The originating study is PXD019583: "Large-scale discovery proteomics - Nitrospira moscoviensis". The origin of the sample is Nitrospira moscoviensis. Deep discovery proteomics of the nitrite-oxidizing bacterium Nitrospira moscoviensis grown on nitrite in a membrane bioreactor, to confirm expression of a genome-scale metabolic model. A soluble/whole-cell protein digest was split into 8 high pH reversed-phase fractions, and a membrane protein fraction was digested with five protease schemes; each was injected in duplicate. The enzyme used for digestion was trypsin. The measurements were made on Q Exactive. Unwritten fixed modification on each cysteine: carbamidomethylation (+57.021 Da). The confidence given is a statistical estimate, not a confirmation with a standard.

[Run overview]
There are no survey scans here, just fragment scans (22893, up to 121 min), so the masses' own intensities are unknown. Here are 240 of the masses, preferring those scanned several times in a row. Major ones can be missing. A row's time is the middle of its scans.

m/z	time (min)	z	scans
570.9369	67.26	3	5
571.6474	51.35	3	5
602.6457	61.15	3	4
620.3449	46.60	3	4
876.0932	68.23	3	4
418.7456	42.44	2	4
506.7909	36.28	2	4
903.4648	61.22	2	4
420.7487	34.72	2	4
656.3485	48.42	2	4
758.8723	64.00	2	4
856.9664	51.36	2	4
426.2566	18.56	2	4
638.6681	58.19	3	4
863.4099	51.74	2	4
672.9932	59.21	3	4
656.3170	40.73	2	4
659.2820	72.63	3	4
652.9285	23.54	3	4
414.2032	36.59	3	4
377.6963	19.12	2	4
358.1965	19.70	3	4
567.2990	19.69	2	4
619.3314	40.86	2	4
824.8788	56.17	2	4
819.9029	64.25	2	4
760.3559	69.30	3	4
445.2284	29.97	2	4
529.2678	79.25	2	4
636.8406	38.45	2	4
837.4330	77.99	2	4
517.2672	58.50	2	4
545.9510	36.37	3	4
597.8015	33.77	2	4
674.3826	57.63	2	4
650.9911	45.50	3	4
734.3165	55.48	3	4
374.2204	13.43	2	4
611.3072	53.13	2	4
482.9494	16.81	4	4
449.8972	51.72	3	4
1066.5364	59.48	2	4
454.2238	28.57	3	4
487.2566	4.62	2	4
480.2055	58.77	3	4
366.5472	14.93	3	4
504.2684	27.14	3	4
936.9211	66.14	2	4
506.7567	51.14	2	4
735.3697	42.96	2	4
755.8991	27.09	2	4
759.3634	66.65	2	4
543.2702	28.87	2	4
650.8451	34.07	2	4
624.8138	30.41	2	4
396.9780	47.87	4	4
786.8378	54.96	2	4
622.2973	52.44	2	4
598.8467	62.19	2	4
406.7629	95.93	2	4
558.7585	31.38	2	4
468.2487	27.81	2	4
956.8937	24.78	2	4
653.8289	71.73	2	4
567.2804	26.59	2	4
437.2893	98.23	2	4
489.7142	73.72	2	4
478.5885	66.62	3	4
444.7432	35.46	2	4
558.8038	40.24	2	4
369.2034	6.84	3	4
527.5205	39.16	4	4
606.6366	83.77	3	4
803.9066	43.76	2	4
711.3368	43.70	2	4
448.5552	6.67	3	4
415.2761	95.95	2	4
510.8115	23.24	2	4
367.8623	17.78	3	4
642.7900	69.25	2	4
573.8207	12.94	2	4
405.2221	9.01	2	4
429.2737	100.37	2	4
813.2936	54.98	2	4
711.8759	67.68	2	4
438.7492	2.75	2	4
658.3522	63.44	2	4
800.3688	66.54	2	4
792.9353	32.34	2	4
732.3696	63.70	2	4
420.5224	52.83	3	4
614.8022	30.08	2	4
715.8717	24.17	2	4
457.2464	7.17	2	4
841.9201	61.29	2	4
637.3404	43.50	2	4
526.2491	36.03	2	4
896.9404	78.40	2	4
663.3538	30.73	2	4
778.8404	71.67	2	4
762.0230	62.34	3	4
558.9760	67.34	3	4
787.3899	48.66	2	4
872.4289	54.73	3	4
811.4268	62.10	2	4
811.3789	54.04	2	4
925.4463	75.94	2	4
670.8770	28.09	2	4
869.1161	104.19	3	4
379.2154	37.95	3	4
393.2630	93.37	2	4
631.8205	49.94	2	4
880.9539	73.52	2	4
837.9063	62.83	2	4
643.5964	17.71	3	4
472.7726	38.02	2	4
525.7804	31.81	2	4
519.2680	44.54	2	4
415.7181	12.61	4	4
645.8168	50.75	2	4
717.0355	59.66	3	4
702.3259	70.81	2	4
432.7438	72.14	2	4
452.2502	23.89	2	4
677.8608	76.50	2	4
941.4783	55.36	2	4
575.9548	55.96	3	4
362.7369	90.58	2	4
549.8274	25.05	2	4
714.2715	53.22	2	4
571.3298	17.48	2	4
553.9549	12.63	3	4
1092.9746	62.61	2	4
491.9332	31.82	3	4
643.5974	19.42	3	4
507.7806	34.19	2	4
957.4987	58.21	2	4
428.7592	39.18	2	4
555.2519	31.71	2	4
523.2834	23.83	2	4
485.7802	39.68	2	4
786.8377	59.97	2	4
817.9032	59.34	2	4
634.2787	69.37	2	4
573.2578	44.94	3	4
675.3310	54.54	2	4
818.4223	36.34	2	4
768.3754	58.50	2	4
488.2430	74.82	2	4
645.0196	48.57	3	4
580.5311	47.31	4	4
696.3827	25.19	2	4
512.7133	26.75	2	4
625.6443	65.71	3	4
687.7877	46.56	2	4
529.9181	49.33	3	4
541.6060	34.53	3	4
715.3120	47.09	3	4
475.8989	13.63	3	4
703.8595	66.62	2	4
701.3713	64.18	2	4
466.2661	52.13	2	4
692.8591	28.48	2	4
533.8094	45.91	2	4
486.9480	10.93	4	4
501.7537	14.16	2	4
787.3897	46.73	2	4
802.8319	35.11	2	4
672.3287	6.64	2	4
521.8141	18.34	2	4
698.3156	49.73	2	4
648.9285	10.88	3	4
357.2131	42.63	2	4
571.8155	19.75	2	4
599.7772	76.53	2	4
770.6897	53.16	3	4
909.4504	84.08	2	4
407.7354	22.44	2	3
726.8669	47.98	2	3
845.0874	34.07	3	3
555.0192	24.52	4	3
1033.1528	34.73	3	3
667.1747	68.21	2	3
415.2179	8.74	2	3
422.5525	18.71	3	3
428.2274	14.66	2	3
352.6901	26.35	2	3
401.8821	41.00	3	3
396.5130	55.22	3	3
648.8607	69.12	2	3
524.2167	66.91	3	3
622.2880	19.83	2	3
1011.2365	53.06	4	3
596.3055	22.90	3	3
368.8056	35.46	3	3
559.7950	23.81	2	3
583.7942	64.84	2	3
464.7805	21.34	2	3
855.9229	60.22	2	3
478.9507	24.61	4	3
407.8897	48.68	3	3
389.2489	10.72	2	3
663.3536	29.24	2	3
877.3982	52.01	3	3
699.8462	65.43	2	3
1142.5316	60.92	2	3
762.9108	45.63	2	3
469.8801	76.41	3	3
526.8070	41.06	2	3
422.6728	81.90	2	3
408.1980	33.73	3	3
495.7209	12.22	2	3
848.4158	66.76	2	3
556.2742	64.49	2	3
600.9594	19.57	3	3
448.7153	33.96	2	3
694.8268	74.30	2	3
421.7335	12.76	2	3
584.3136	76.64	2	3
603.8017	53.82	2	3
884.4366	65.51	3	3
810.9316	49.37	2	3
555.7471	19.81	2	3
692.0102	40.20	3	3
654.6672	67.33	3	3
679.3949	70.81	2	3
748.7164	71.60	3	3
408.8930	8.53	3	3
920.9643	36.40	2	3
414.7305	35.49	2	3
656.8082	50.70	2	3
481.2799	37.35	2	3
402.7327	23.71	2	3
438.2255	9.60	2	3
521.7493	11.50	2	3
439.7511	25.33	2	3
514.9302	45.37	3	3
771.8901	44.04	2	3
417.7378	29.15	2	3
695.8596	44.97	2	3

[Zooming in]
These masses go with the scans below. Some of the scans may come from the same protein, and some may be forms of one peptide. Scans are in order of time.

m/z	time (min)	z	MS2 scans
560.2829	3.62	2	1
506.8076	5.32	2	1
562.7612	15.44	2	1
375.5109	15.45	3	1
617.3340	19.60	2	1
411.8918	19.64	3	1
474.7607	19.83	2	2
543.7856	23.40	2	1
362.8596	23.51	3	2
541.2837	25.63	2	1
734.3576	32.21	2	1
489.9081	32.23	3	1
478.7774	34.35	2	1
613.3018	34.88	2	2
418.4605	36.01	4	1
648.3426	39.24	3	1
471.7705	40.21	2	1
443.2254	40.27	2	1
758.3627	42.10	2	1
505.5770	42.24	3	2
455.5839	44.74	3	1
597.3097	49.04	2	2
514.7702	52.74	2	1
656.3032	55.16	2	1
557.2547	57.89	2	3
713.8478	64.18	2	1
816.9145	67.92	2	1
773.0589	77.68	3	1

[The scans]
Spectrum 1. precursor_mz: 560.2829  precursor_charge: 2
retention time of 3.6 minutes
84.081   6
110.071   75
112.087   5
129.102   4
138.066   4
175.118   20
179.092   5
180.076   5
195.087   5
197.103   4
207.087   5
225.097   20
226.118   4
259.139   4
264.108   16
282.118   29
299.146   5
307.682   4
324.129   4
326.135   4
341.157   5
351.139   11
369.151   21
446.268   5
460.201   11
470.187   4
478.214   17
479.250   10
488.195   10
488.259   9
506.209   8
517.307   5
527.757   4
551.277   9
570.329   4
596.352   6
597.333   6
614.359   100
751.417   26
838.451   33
Match: SGHSHPAGLTR
Estimated confidence: secure, 99%
Source protein: Lipoprotein (NITMOv2_2118, A0A0K2GC55)
Peak identities:
y(1)	175.118
y(4)	446.268
y(5)	517.307
y(6)	614.359
y(6)++	307.682
y(7)	751.417
y(8)	838.451
y(9)++	488.259
b(3)	282.118
b(4)	369.151
b(5)	506.209
y(2)-NH3	259.139
y(6)-H2O	596.352
y(6)-NH3	597.333
y(9)-H2O++	479.250
b(3)-H2O	264.108
b(4)-H2O	351.139
b(5)-H2O	488.195
a(4)	341.157
a(5)	478.214
p-H2O++	551.277
int GH	195.087
int HS-CO	197.103
int HS-H2O	207.087
int HS	225.097
int PAG	226.118
imm. H	110.071
imm. R-NH3	112.087

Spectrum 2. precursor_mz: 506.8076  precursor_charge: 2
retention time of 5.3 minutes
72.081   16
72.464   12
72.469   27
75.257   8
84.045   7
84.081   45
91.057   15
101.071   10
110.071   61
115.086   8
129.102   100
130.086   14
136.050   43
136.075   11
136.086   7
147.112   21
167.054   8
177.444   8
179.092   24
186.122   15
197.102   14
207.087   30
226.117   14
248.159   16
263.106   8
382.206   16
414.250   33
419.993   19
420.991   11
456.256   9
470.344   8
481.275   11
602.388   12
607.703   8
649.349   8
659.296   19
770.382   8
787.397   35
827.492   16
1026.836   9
Match: GKPQGVVVTK
Estimated confidence: probable, 90%
Source protein: Putative periplasmic serine endoprotease DegP-like (NITMOv2_0222, A0A0K2G6R1)
Peak identities:
y(1)	147.112
y(2)	248.159
y(6)	602.388
y(8)	827.492
y(8)++	414.250
b(2)	186.122
y(1)-H2O	129.102
y(1)-NH3	130.086
b(5)-NH3++	226.117
int PQGV	382.206
int PQGVV	481.275
imm. V	72.081
imm. Q-NH3	84.045
imm. K-NH3	84.081
imm. Q	101.071

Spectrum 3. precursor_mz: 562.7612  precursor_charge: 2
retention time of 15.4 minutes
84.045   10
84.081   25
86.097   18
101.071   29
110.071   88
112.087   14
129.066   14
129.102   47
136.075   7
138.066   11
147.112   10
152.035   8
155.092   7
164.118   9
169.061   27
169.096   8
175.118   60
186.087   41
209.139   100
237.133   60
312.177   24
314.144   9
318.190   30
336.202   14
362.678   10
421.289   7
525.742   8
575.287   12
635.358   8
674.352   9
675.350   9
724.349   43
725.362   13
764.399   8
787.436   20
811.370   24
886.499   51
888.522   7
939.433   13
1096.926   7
Match: GQQSPWEHR
Estimated confidence: secure, 99%
Source protein: Putative periplasmic serine endoprotease DegP-like (NITMOv2_0222, A0A0K2G6R1)
Peak identities:
y(1)	175.118
y(2)	312.177
y(5)	724.349
y(5)++	362.678
y(6)	811.370
y(7)	939.433
b(2)	186.087
b(3)	314.144
y(8)-NH3++	525.742
b(2)-NH3	169.061
imm. E-H2O	84.045
imm. Q	101.071
imm. H	110.071
imm. R-NH3	112.087

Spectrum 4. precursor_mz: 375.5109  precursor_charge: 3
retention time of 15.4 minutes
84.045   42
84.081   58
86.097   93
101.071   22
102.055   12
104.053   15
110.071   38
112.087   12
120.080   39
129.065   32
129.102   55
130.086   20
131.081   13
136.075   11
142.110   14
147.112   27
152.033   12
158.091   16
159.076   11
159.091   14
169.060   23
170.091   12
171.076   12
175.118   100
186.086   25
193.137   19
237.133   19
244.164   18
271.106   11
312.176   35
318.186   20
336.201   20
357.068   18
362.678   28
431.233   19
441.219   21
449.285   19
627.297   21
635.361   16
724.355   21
The same neutral mass as scan 3, at another charge and at about the same time. Recurring here: scan 3's b(2), y(1), y(2), y(5) and y(5)++.
Match: GQQSPWEHR
Estimated confidence: secure, 99%
Source protein: Putative periplasmic serine endoprotease DegP-like (NITMOv2_0222, A0A0K2G6R1)
Peak identities:
y(1)	175.118
y(2)	312.176
y(3)	441.219
y(4)	627.297
y(5)	724.355
y(5)++	362.678
b(2)	186.086
b(2)-NH3	169.060
a(2)	158.091
imm. E-H2O	84.045
imm. Q	101.071
imm. E	102.055
imm. H	110.071
imm. R-NH3	112.087
imm. W	159.091

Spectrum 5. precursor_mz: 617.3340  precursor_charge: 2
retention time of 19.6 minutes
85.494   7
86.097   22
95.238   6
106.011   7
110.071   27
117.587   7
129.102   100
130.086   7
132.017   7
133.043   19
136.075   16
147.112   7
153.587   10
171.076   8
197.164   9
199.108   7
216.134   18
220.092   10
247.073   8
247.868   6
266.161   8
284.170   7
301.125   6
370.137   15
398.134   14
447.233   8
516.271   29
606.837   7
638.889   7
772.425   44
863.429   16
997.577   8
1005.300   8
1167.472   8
Match: KLEPYGVYHK
Estimated confidence: probable, 90%
Source protein: NADH-quinone oxidoreductase, subunits C and D (nuoCD, A0A0K2G8R0)
Peak identities:
y(1)	147.112
y(2)	284.170
y(3)	447.233
y(7)	863.429
y(1)-H2O	129.102
y(1)-NH3	130.086
y(2)-H2O	266.161
imm. L/I	86.097
imm. H	110.071
imm. Y	136.075

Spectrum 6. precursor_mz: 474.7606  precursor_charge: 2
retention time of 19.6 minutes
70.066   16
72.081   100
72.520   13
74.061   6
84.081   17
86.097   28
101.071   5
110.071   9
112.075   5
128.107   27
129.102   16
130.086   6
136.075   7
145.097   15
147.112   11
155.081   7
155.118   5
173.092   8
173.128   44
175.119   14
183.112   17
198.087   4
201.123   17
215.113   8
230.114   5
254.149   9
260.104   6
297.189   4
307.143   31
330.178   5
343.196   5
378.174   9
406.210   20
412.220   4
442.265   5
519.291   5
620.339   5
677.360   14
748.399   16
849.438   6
Match: VTAGTIVCK
Estimated confidence: secure, 99%
Source protein: Polymer-forming cytoskeletal protein (NITMOv2_0292, A0A0K2G6Y0)
Peak identities:
y(1)	147.112
y(2)	307.143
y(3)	406.210
y(4)	519.291
y(5)	620.339
y(6)	677.360
y(7)	748.399
y(8)	849.438
b(2)	201.123
y(1)-H2O	129.102
y(1)-NH3	130.086
y(6)-H2O++	330.178
b(2)-H2O	183.112
b(3)-H2O	254.149
b(5)-H2O	412.220
a(2)	173.128
int TA-CO	145.097
int TA-H2O	155.081
int TA	173.092
int TAG	230.114
int VC	260.104
int AGTI	343.196
imm. V	72.081
imm. T	74.061
imm. K-NH3	84.081
imm. L/I	86.097

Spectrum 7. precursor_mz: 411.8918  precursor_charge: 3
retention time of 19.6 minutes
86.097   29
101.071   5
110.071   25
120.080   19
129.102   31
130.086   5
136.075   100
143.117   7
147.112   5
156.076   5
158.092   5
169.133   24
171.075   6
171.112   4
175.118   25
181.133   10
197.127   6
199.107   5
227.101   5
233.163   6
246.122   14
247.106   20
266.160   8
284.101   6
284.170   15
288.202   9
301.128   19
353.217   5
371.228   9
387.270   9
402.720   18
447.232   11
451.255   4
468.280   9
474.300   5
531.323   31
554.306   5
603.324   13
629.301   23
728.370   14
Same neutral mass as scan 5, in a different charge state and at about the same time. The peaks in common include that scan's y(1), y(2) and y(3).
Match: KLEPYGVYHK
Estimated confidence: secure, 99%
Source protein: NADH-quinone oxidoreductase, subunits C and D (nuoCD, A0A0K2G8R0)
Peak identities:
y(1)	147.112
y(2)	284.170
y(3)	447.232
y(5)	603.324
b(3)	371.228
b(4)	468.280
y(1)-H2O	129.102
y(1)-NH3	130.086
y(2)-H2O	266.160
b(3)-H2O	353.217
b(4)-NH3	451.255
imm. L/I	86.097
imm. H	110.071
imm. Y	136.075

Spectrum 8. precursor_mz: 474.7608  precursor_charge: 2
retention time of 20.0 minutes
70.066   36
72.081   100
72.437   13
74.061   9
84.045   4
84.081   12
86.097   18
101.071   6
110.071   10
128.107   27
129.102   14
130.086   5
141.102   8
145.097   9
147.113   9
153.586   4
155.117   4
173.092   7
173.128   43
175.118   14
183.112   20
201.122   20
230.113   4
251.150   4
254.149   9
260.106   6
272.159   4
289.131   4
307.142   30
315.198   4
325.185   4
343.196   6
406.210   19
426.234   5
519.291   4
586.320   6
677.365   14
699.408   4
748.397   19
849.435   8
The same precursor as scan 6 and at about the same time. The peaks in common include that scan's b(2), y(1), y(2), y(3), y(4), y(6), y(7) and y(8).
Match: VTAGTIVCK
Estimated confidence: secure, 99%
Source protein: Polymer-forming cytoskeletal protein (NITMOv2_0292, A0A0K2G6Y0)
Peak identities:
y(1)	147.113
y(2)	307.142
y(3)	406.210
y(4)	519.291
y(6)	677.365
y(7)	748.397
y(8)	849.435
b(2)	201.122
b(3)	272.159
y(1)-H2O	129.102
y(1)-NH3	130.086
y(2)-H2O	289.131
b(2)-H2O	183.112
b(3)-H2O	254.149
a(2)	173.128
int TA-CO	145.097
int TA	173.092
int TAG	230.113
int VC	260.106
int AGTI	343.196
imm. V	72.081
imm. T	74.061
imm. K-NH3	84.081
imm. L/I	86.097

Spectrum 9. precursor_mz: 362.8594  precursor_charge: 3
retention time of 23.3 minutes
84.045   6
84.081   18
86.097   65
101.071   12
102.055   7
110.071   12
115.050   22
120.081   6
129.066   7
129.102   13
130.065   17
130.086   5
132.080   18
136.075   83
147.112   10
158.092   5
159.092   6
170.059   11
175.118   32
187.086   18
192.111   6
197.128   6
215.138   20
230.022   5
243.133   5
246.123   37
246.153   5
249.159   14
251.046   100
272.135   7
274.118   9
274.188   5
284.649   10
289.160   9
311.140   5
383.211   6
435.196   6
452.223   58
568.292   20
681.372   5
Match: YLELGGAHAR
Estimated confidence: secure, 99%
Source protein: Peptidase C14 caspase domain-containing protein (NITMOv2_3180, A0A0K2GFF4)
Peak identities:
y(1)	175.118
y(2)	246.153
y(3)	383.211
y(3)++	192.111
y(6)	568.292
y(6)++	284.649
y(7)	681.372
y(1)-NH3	158.092
a(2)	249.159
imm. E-H2O	84.045
imm. L/I	86.097
imm. E	102.055
imm. H	110.071
imm. Y	136.075

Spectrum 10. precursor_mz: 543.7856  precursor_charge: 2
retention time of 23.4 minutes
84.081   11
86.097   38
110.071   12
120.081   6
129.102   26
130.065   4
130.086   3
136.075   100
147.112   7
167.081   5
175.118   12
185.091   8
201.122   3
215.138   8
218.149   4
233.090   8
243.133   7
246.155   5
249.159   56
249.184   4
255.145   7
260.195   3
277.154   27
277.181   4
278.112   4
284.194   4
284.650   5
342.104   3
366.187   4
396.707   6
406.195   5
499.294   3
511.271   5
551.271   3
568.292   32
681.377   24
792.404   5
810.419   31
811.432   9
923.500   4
Same neutral mass as scan 9, at another charge and at about the same time. The peaks in common include that scan's y(1), y(2), y(6), y(6)++ and y(7).
Match: YLELGGAHAR
Estimated confidence: secure, 99%
Source protein: Peptidase C14 caspase domain-containing protein (NITMOv2_3180, A0A0K2GFF4)
Peak identities:
y(1)	175.118
y(2)	246.155
y(5)	511.271
y(6)	568.292
y(6)++	284.650
y(7)	681.377
y(8)	810.419
y(9)	923.500
b(2)	277.154
b(3)	406.195
y(3)-NH3	366.187
y(6)-NH3	551.271
y(8)-H2O	792.404
y(8)-H2O++	396.707
a(2)	249.159
int LE-CO	215.138
int LE	243.133
imm. L/I	86.097
imm. H	110.071
imm. Y	136.075

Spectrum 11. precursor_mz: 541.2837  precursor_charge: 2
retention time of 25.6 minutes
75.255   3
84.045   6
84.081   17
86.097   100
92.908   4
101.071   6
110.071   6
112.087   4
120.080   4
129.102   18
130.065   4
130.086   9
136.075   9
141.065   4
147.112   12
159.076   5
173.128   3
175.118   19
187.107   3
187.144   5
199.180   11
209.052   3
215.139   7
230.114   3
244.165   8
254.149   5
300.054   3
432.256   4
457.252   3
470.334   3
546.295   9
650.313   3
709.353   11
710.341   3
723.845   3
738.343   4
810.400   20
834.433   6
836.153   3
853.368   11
Match: GTITYNGTVR
Estimated confidence: secure, 99%
Source protein: Polymer-forming cytoskeletal protein (NITMOv2_0292, A0A0K2G6Y0)
Peak identities:
y(1)	175.118
y(4)	432.256
y(5)	546.295
y(7)	810.400
b(2)	159.076
b(6)	650.313
b(2)-H2O	141.065
b(3)-H2O	254.149
a(3)	244.165
int TI-CO	187.144
int TI	215.139
imm. L/I	86.097
imm. R-NH3	112.087
imm. Y	136.075

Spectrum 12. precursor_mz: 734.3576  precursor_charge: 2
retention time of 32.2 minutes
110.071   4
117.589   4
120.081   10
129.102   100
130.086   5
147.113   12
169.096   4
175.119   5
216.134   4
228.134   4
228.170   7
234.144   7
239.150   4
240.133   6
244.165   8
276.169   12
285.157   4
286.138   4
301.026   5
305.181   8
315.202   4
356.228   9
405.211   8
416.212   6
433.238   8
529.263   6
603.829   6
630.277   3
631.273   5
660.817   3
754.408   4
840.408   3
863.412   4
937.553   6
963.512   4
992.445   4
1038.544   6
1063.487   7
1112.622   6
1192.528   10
Match: FKEAEEAMVQASK
Estimated confidence: secure, 99%
Source protein: Peptidase C14 caspase domain-containing protein (NITMOv2_3180, A0A0K2GFF4)
Peak identities:
y(1)	147.113
y(2)	234.144
y(3)	305.181
y(4)	433.238
y(8)	863.412
y(10)	1063.487
y(11)	1192.528
y(12)++	660.817
b(2)	276.169
b(3)	405.211
y(1)-H2O	129.102
y(1)-NH3	130.086
y(2)-H2O	216.134
y(4)-NH3	416.212
imm. F	120.081

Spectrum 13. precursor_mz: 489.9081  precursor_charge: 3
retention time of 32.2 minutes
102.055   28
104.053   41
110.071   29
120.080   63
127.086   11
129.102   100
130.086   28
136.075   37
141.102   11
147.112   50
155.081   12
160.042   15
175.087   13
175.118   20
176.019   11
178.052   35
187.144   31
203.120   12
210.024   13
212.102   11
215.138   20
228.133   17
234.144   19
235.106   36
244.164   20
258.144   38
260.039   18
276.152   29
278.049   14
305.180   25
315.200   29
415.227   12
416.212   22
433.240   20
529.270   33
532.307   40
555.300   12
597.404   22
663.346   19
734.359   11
Same neutral mass as scan 12, at another charge and at about the same time. Recurring here: scan 12's y(1), y(2), y(3) and y(4).
Match: FKEAEEAMVQASK
Estimated confidence: secure, 99%
Source protein: Peptidase C14 caspase domain-containing protein (NITMOv2_3180, A0A0K2GFF4)
Peak identities:
y(1)	147.112
y(2)	234.144
y(3)	305.180
y(4)	433.240
y(5)	532.307
y(6)	663.346
y(1)-H2O	129.102
y(1)-NH3	130.086
y(4)-H2O	415.227
y(4)-NH3	416.212
y(5)-NH3++	258.144
p++	734.359
imm. E	102.055
imm. M	104.053
imm. F	120.080

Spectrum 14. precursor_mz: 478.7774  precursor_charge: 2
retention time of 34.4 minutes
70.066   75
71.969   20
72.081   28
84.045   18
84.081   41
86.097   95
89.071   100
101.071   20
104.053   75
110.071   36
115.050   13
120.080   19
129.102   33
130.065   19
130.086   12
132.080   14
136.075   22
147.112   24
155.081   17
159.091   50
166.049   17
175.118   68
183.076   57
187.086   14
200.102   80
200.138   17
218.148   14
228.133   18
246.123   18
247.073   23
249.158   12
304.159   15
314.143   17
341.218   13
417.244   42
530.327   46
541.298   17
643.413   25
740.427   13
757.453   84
Match: AQNLLLER
Estimated confidence: secure, 99%
Source protein: Pyruvate dehydrogenase E1 component (pdhA, A0A0K2GIK6)
Peak identities:
y(1)	175.118
y(2)	304.159
y(3)	417.244
y(4)	530.327
y(5)	643.413
y(6)	757.453
b(2)	200.102
b(3)	314.143
y(6)-NH3	740.427
b(2)-NH3	183.076
int NL-CO	200.138
int NL	228.133
int NLL	341.218
imm. E-H2O	84.045
imm. L/I	86.097
imm. Q	101.071

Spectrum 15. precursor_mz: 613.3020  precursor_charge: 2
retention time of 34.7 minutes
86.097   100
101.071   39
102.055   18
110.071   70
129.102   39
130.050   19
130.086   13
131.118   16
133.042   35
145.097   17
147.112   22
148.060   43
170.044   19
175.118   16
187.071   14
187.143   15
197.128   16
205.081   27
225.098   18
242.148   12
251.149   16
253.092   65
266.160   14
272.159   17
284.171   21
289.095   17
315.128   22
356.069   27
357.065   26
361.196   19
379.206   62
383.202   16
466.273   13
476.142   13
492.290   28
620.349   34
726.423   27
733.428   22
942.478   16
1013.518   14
Match: LQHIQLCQGE
Estimated confidence: secure, 99%
Source protein: Uncharacterized protein (NITMOv2_1154, A0A0K2G9G9)
Peak identities:
y(1)	148.060
y(2)	205.081
b(2)	242.148
b(3)	379.206
b(4)	492.290
b(5)	620.349
b(6)	733.428
y(1)-H2O	130.050
y(2)-H2O	187.071
y(3)-H2O	315.128
y(4)-NH3	476.142
b(3)-H2O	361.196
int HI	251.149
int CQ	289.095
imm. L/I	86.097
imm. Q	101.071
imm. E	102.055
imm. H	110.071
imm. C(cam)	133.042

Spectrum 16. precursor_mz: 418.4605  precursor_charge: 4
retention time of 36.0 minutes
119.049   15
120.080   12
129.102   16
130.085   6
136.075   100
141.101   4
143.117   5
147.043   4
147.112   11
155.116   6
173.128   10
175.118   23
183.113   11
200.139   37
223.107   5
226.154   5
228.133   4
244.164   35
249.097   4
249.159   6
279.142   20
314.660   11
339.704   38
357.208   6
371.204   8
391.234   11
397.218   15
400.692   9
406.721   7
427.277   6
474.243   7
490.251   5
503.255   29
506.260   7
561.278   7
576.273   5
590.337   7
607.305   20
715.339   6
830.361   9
Match: YSIRGDADDAYIRR
Estimated confidence: secure, 99%
Source protein: Cell division protein ZapA (NITMOv2_4172, A0A0K2GIV8)
Peak identities:
y(1)	175.118
y(5)++	339.704
y(6)++	397.218
y(8)++	490.251
y(10)++	576.273
y(12)+++	474.243
y(13)+++	503.255
y(3)-NH3	427.277
y(4)-NH3	590.337
a(2)	223.107
imm. Y	136.075

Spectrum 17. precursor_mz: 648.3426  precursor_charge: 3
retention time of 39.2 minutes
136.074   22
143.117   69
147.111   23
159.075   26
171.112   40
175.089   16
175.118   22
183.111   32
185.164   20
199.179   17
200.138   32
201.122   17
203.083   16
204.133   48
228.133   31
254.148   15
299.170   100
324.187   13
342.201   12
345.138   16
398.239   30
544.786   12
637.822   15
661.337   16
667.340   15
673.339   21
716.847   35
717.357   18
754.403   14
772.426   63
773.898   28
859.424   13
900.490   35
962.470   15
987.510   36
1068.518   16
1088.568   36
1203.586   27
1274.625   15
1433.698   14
Match: AVQVISAADTSGAPVRTDGK
Estimated confidence: secure, 99%
Source protein: Peptidase C14 caspase domain-containing protein (NITMOv2_3180, A0A0K2GFF4)
Peak identities:
y(1)	147.111
y(2)	204.133
y(7)	772.426
y(9)	900.490
y(10)	987.510
y(11)	1088.568
y(11)++	544.786
y(12)	1203.586
y(13)	1274.625
y(13)++	637.822
y(14)++	673.339
y(15)++	716.847
b(2)	171.112
b(3)	299.170
b(4)	398.239
a(2)	143.117
int SA	159.075
int IS-H2O	183.111
int VQ-CO	200.138
int IS	201.122
int VQ	228.133
int SAAD	345.138

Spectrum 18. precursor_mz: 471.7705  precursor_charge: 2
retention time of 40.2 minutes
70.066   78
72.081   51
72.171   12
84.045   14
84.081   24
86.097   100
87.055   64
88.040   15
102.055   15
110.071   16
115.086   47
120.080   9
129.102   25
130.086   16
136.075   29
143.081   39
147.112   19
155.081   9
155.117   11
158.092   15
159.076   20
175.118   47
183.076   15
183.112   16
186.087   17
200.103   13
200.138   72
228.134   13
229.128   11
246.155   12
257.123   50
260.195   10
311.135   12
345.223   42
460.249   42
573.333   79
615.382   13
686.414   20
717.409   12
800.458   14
Match: AANILDVAR
Estimated confidence: secure, 99%
Source protein: NADH-quinone oxidoreductase, subunits C and D (nuoCD, A0A0K2G8R0)
Peak identities:
y(1)	175.118
y(2)	246.155
y(3)	345.223
y(4)	460.249
y(5)	573.333
y(6)	686.414
y(7)	800.458
b(2)	143.081
b(3)	257.123
y(1)-NH3	158.092
a(2)	115.086
a(3)	229.128
int AN	186.087
int NI-CO	200.138
int NI	228.134
imm. V	72.081
imm. L/I	86.097
imm. N	87.055
imm. D	88.040

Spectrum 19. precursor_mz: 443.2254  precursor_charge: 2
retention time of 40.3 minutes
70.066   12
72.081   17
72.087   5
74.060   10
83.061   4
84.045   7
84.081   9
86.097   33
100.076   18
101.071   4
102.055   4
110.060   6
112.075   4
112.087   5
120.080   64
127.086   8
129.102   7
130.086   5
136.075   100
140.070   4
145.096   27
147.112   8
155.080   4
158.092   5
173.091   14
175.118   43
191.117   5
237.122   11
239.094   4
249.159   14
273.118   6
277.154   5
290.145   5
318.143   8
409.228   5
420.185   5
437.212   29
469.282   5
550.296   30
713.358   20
Match: ATYLFDR
Estimated confidence: secure, 99%
Source protein: Pyruvate dehydrogenase E1 component (pdhA, A0A0K2GIK6)
Peak identities:
y(1)	175.118
y(2)	290.145
y(3)	437.212
y(4)	550.296
y(5)	713.358
b(2)	173.091
y(1)-NH3	158.092
y(2)-NH3	273.118
y(3)-NH3	420.185
b(2)-H2O	155.080
b(3)-H2O	318.143
a(2)	145.096
int YL-CO	249.159
int YL	277.154
imm. T	74.060
imm. L/I	86.097
imm. R-NH3	112.087
imm. F	120.080
imm. Y	136.075

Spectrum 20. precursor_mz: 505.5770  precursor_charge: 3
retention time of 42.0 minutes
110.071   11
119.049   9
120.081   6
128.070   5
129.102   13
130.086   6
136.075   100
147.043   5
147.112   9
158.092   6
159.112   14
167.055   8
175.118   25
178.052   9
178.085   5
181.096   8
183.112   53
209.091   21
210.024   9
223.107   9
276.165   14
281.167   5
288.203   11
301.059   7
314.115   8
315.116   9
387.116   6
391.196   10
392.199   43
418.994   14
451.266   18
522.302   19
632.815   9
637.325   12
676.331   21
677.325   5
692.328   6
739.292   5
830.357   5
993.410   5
Match: YSIRGDADDAYIR
Estimated confidence: secure, 99%
Source protein: Cell division protein ZapA (NITMOv2_4172, A0A0K2GIV8)
Peak identities:
y(1)	175.118
y(2)	288.203
y(3)	451.266
y(4)	522.302
y(5)	637.325
y(11)++	632.815
y(12)++	676.331
b(6)	692.328
b(9)	993.410
y(1)-NH3	158.092
a(2)	223.107
imm. Y	136.075

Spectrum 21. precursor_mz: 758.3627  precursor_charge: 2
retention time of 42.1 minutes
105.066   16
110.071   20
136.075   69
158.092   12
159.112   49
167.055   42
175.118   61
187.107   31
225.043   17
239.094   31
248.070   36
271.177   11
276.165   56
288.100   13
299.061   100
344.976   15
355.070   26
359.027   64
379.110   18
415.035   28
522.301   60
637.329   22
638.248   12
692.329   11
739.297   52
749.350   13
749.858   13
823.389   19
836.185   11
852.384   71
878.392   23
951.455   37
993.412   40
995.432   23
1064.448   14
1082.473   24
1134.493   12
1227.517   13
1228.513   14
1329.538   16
Match: YSIRGDADDAYIR as its M+1 isotope
Estimated confidence: secure, 99%
Source protein: Cell division protein ZapA (NITMOv2_4172, A0A0K2GIV8)
Peak identities:
y(1)	175.118
y(4)	522.301
y(5)	637.329
y(7)	823.389
y(9)	995.432
b(6)	692.329
b(8)	878.392
b(9)	993.412
b(10)	1064.448
b(11)	1227.517
y(1)-NH3	158.092
y(2)-NH3	271.177
y(10)-NH3	1134.493
p-NH3++	749.350
imm. Y	136.075
p-NH3++ 13C	749.858
b(11) 13C	1228.513

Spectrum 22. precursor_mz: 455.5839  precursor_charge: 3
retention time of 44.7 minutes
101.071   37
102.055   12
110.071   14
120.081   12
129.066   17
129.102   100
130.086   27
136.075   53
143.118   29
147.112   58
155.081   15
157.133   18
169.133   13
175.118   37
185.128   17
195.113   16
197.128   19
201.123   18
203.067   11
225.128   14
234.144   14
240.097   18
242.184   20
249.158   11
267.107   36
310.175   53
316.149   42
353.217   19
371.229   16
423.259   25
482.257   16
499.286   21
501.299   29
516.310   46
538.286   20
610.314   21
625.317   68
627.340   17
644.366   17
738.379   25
Match: KLEQQLSDLYK
Estimated confidence: secure, 99%
Source protein: Uncharacterized protein (NITMOv2_1328, A0A0K2G9V9)
Peak identities:
y(1)	147.112
y(2)	310.175
y(3)	423.259
y(4)	538.286
y(5)	625.317
b(2)	242.184
b(3)	371.229
b(4)	499.286
b(5)	627.340
y(1)-H2O	129.102
y(1)-NH3	130.086
b(3)-H2O	353.217
b(4)-NH3	482.257
b(5)-NH3	610.314
int LS	201.123
int SD	203.067
int LSD	316.149
imm. Q	101.071
imm. E	102.055
imm. Y	136.075

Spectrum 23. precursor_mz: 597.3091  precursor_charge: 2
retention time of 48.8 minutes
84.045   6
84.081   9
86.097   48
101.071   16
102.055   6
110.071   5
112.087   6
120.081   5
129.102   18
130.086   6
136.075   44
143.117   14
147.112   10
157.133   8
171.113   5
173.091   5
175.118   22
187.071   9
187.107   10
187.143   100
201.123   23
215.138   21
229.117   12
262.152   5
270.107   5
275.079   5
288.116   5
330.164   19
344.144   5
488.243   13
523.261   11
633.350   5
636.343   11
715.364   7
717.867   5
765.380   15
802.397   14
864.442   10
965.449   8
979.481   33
Match: TIDVEIYGQR
Estimated confidence: secure, 99%
Source protein: Cell division protein ZapA (NITMOv2_4172, A0A0K2GIV8)
Peak identities:
y(1)	175.118
y(4)	523.261
y(5)	636.343
y(6)	765.380
y(8)	979.481
b(2)	215.138
b(3)	330.164
a(2)	187.143
int ID-CO	201.123
int ID	229.117
int DVE	344.144
imm. E-H2O	84.045
imm. L/I	86.097
imm. Q	101.071
imm. E	102.055
imm. R-NH3	112.087
imm. Y	136.075

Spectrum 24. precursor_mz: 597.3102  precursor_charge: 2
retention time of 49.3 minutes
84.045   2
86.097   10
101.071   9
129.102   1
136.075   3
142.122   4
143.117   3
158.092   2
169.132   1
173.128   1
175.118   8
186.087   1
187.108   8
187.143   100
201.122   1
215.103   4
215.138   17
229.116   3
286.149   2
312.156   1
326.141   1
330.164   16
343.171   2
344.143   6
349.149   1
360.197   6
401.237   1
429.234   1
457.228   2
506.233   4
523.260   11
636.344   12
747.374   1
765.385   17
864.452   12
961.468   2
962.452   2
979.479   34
Same precursor as scan 23 and at about the same time. Recurring here: that scan's b(2), b(3), y(1), y(4), y(5), y(6) and y(8).
Match: TIDVEIYGQR
Estimated confidence: secure, 99%
Source protein: Cell division protein ZapA (NITMOv2_4172, A0A0K2GIV8)
Peak identities:
y(1)	175.118
y(3)	360.197
y(4)	523.260
y(5)	636.344
y(6)	765.385
y(7)	864.452
y(8)	979.479
b(2)	215.138
b(3)	330.164
b(4)	429.234
y(1)-NH3	158.092
y(2)-NH3	286.149
y(3)-NH3	343.171
y(4)-NH3	506.233
y(6)-H2O	747.374
y(8)-H2O	961.468
y(8)-NH3	962.452
b(3)-H2O	312.156
a(2)	187.143
a(4)	401.237
int GQ	186.087
int DV-CO	187.108
int ID-CO	201.122
int DV	215.103
int ID	229.116
int DVE	344.143
int YGQ	349.149
int IDVE	457.228
imm. E-H2O	84.045
imm. L/I	86.097
imm. Q	101.071
imm. Y	136.075

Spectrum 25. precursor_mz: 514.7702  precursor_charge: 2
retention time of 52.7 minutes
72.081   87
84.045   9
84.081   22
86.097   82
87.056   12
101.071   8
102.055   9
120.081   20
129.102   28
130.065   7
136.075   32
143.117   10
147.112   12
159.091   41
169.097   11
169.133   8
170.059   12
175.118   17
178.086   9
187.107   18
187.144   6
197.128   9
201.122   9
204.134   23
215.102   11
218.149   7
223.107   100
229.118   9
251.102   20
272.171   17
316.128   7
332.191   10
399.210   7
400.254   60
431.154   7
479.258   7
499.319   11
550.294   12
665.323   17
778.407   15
Match: VDWEVPVGK
Estimated confidence: secure, 99%
Source protein: NADH-quinone oxidoreductase, subunits C and D (nuoCD, A0A0K2G8R0)
Peak identities:
y(1)	147.112
y(2)	204.134
y(4)	400.254
y(5)	499.319
b(2)	215.102
y(1)-H2O	129.102
y(7)-NH3++	399.210
a(2)	187.107
int DWE	431.154
imm. V	72.081
imm. E-H2O	84.045
imm. K-NH3	84.081
imm. E	102.055
imm. W	159.091
Probable co-eluting peptide: SYLDAFNAK, 2+, precursor 514.75. Ions: y(2) 218.149, b(2) 251.102, y(3) 332.191, y(4) 479.258, y(5) 550.294, y(6) 665.323, y(7) 778.407

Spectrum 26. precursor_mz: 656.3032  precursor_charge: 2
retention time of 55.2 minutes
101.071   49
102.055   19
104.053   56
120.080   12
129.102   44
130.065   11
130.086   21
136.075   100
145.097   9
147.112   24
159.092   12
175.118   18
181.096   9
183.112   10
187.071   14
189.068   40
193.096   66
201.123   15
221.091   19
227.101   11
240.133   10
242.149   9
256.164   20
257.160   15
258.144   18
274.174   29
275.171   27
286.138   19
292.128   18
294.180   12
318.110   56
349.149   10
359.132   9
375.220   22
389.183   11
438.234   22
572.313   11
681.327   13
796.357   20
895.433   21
Match: MGEVVDGWYQK
Estimated confidence: secure, 99%
Source protein: Pyruvate dehydrogenase E1 component (pdhA, A0A0K2GIK6)
Peak identities:
y(1)	147.112
y(2)	275.171
y(3)	438.234
y(5)	681.327
y(6)	796.357
y(7)	895.433
b(2)	189.068
b(3)	318.110
y(1)-H2O	129.102
y(1)-NH3	130.086
y(2)-H2O	257.160
y(2)-NH3	258.144
int GE	187.071
int GEV	286.138
int YQ	292.128
int DGW	359.132
imm. Q	101.071
imm. E	102.055
imm. M	104.053
imm. Y	136.075
imm. W	159.092

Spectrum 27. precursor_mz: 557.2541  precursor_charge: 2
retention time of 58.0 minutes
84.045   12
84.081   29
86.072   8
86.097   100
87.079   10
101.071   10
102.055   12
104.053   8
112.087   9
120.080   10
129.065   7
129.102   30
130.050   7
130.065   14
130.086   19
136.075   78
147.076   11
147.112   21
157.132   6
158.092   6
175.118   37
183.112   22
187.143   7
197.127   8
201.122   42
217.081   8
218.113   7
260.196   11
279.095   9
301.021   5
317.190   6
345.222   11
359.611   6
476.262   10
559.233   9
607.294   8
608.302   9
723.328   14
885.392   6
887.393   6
Match: EVYDMMGIR
Estimated confidence: secure, 99%
Source protein: NADH-quinone oxidoreductase, subunits C and D (nuoCD, A0A0K2G8R0)
Peak identities:
y(1)	175.118
y(3)	345.222
y(4)	476.262
y(7)	885.392
y(1)-NH3	158.092
a(1)	102.055
a(2)	201.122
int YD	279.095
imm. E-H2O	84.045
imm. L/I	86.097
imm. M	104.053
imm. R-NH3	112.087
imm. Y	136.075

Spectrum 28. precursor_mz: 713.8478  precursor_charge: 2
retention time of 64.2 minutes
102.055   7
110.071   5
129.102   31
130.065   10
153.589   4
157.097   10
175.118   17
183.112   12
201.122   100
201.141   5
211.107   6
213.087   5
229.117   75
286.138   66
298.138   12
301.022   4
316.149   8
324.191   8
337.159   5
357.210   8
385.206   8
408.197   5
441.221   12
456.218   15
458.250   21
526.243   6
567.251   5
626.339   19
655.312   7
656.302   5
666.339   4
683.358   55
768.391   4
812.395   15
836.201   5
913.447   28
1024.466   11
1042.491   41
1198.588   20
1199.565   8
Match: DLGVETEGPAPWR
Estimated confidence: secure, 99%
Source protein: Pyruvate dehydrogenase E1 component (pdhA, A0A0K2GIK6)
Peak identities:
y(1)	175.118
y(3)	458.250
y(5)	626.339
y(6)	683.358
y(7)	812.395
y(8)	913.447
y(9)	1042.491
y(11)	1198.588
b(2)	229.117
b(3)	286.138
b(4)	385.206
y(3)-NH3	441.221
y(6)-NH3	666.339
b(2)-H2O	211.107
a(2)	201.122
a(4)	357.210
int GV-CO	129.102
int GV	157.097
imm. E	102.055

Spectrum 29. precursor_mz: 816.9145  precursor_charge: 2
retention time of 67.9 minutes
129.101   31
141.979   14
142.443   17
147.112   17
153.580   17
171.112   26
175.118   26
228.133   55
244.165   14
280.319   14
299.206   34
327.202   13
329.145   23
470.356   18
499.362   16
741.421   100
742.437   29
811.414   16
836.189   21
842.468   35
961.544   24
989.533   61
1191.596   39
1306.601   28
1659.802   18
Match: IGGVDSDFTPELVQR
Estimated confidence: secure, 99%
Source protein: NADH-quinone oxidoreductase, subunits C and D (nuoCD, A0A0K2G8R0)
Peak identities:
y(1)	175.118
y(6)	741.421
y(7)	842.468
y(8)	989.533
y(10)	1191.596
b(2)	171.112
b(3)	228.133
b(4)	327.202
a(4)	299.206
int GGVD	329.145

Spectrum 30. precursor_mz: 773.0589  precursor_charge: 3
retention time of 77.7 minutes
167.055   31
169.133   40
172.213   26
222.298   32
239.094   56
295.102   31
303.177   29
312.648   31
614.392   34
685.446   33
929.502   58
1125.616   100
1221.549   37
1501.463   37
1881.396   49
Match: QGDVITEYQGTPVEDAVVLQR
Estimated confidence: probable, 90%
Source protein: Putative periplasmic serine endoprotease DegP-like (NITMOv2_0222, A0A0K2G6R1)
Peak identities:
y(2)	303.177
y(5)	614.392
y(6)	685.446
y(8)	929.502
y(10)	1125.616

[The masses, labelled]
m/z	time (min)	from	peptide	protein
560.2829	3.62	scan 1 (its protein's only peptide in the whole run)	SGHSHPAGLTR	Lipoprotein (A0A0K2GC55) (rests on one peptide)
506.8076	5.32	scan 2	GKPQGVVVTK	Putative periplasmic serine endoprotease DegP-like (A0A0K2G6R1)
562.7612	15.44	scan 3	GQQSPWEHR	Putative periplasmic serine endoprotease DegP-like (A0A0K2G6R1)
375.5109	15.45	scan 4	GQQSPWEHR	Putative periplasmic serine endoprotease DegP-like (A0A0K2G6R1)
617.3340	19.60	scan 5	KLEPYGVYHK	nuoCD
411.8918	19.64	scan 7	KLEPYGVYHK	nuoCD
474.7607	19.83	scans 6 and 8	VTAGTIVCK	Polymer-forming cytoskeletal protein (A0A0K2G6Y0)
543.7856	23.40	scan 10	YLELGGAHAR	Peptidase C14 caspase domain-containing protein (A0A0K2GFF4)
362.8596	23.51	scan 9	YLELGGAHAR	Peptidase C14 caspase domain-containing protein (A0A0K2GFF4)
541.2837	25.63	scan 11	GTITYNGTVR	Polymer-forming cytoskeletal protein (A0A0K2G6Y0)
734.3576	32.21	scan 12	FKEAEEAMVQASK	Peptidase C14 caspase domain-containing protein (A0A0K2GFF4)
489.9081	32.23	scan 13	FKEAEEAMVQASK	Peptidase C14 caspase domain-containing protein (A0A0K2GFF4)
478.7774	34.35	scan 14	AQNLLLER	pdhA
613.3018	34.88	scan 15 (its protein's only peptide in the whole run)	LQHIQLCQGE	Uncharacterized protein (A0A0K2G9G9) (rests on one peptide)
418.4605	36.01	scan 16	YSIRGDADDAYIRR	Cell division protein ZapA (A0A0K2GIV8)
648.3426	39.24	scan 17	AVQVISAADTSGAPVRTDGK	Peptidase C14 caspase domain-containing protein (A0A0K2GFF4)
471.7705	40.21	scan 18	AANILDVAR	nuoCD
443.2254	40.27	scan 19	ATYLFDR	pdhA
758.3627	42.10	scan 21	YSIRGDADDAYIR as its M+1 isotope	Cell division protein ZapA (A0A0K2GIV8)
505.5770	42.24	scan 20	YSIRGDADDAYIR	Cell division protein ZapA (A0A0K2GIV8)
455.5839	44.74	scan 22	KLEQQLSDLYK	Uncharacterized protein (A0A0K2G9V9)
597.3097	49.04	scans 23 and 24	TIDVEIYGQR	Cell division protein ZapA (A0A0K2GIV8)
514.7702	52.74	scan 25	VDWEVPVGK	nuoCD
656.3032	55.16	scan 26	MGEVVDGWYQK	pdhA
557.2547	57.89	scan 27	EVYDMMGIR	nuoCD
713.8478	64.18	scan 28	DLGVETEGPAPWR	pdhA
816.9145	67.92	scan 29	IGGVDSDFTPELVQR	nuoCD
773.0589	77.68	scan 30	QGDVITEYQGTPVEDAVVLQR	Putative periplasmic serine endoprotease DegP-like (A0A0K2G6R1)

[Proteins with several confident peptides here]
- Scans 2, 3, 4 and 30: 3 peptides of Putative periplasmic serine endoprotease DegP-like (NITMOv2_0222, A0A0K2G6R1). These scans cover residues 101-109, 332-352 and 421-430 of its 492 residues.
- Scans 5, 7, 18, 25, 27 and 29: 5 peptides of NADH-quinone oxidoreductase, subunits C and D (nuoCD, A0A0K2G8R0). These scans cover residues 34-42, 114-122, 349-363 and 424-442 of its 583 residues.
- Scans 6, 8 and 11: 2 peptides of Polymer-forming cytoskeletal protein (NITMOv2_0292, A0A0K2G6Y0). These scans cover residues 47-56 and 83-91 of its 165 residues.
- Scans 9, 10, 12, 13 and 17: 3 peptides of Peptidase C14 caspase domain-containing protein (NITMOv2_3180, A0A0K2GFF4). These scans cover residues 199-218, 387-399 and 432-441 of its 457 residues.
- Scans 14, 19, 26 and 28: 4 peptides of Pyruvate dehydrogenase E1 component (pdhA, A0A0K2GIK6). These scans cover residues 37-43, 319-329, 746-753 and 880-892 of its 893 residues.
- Scans 16, 20, 21, 23 and 24: 3 peptides of Cell division protein ZapA (NITMOv2_4172, A0A0K2GIV8). These scans cover residues 4-27 of its 98 residues.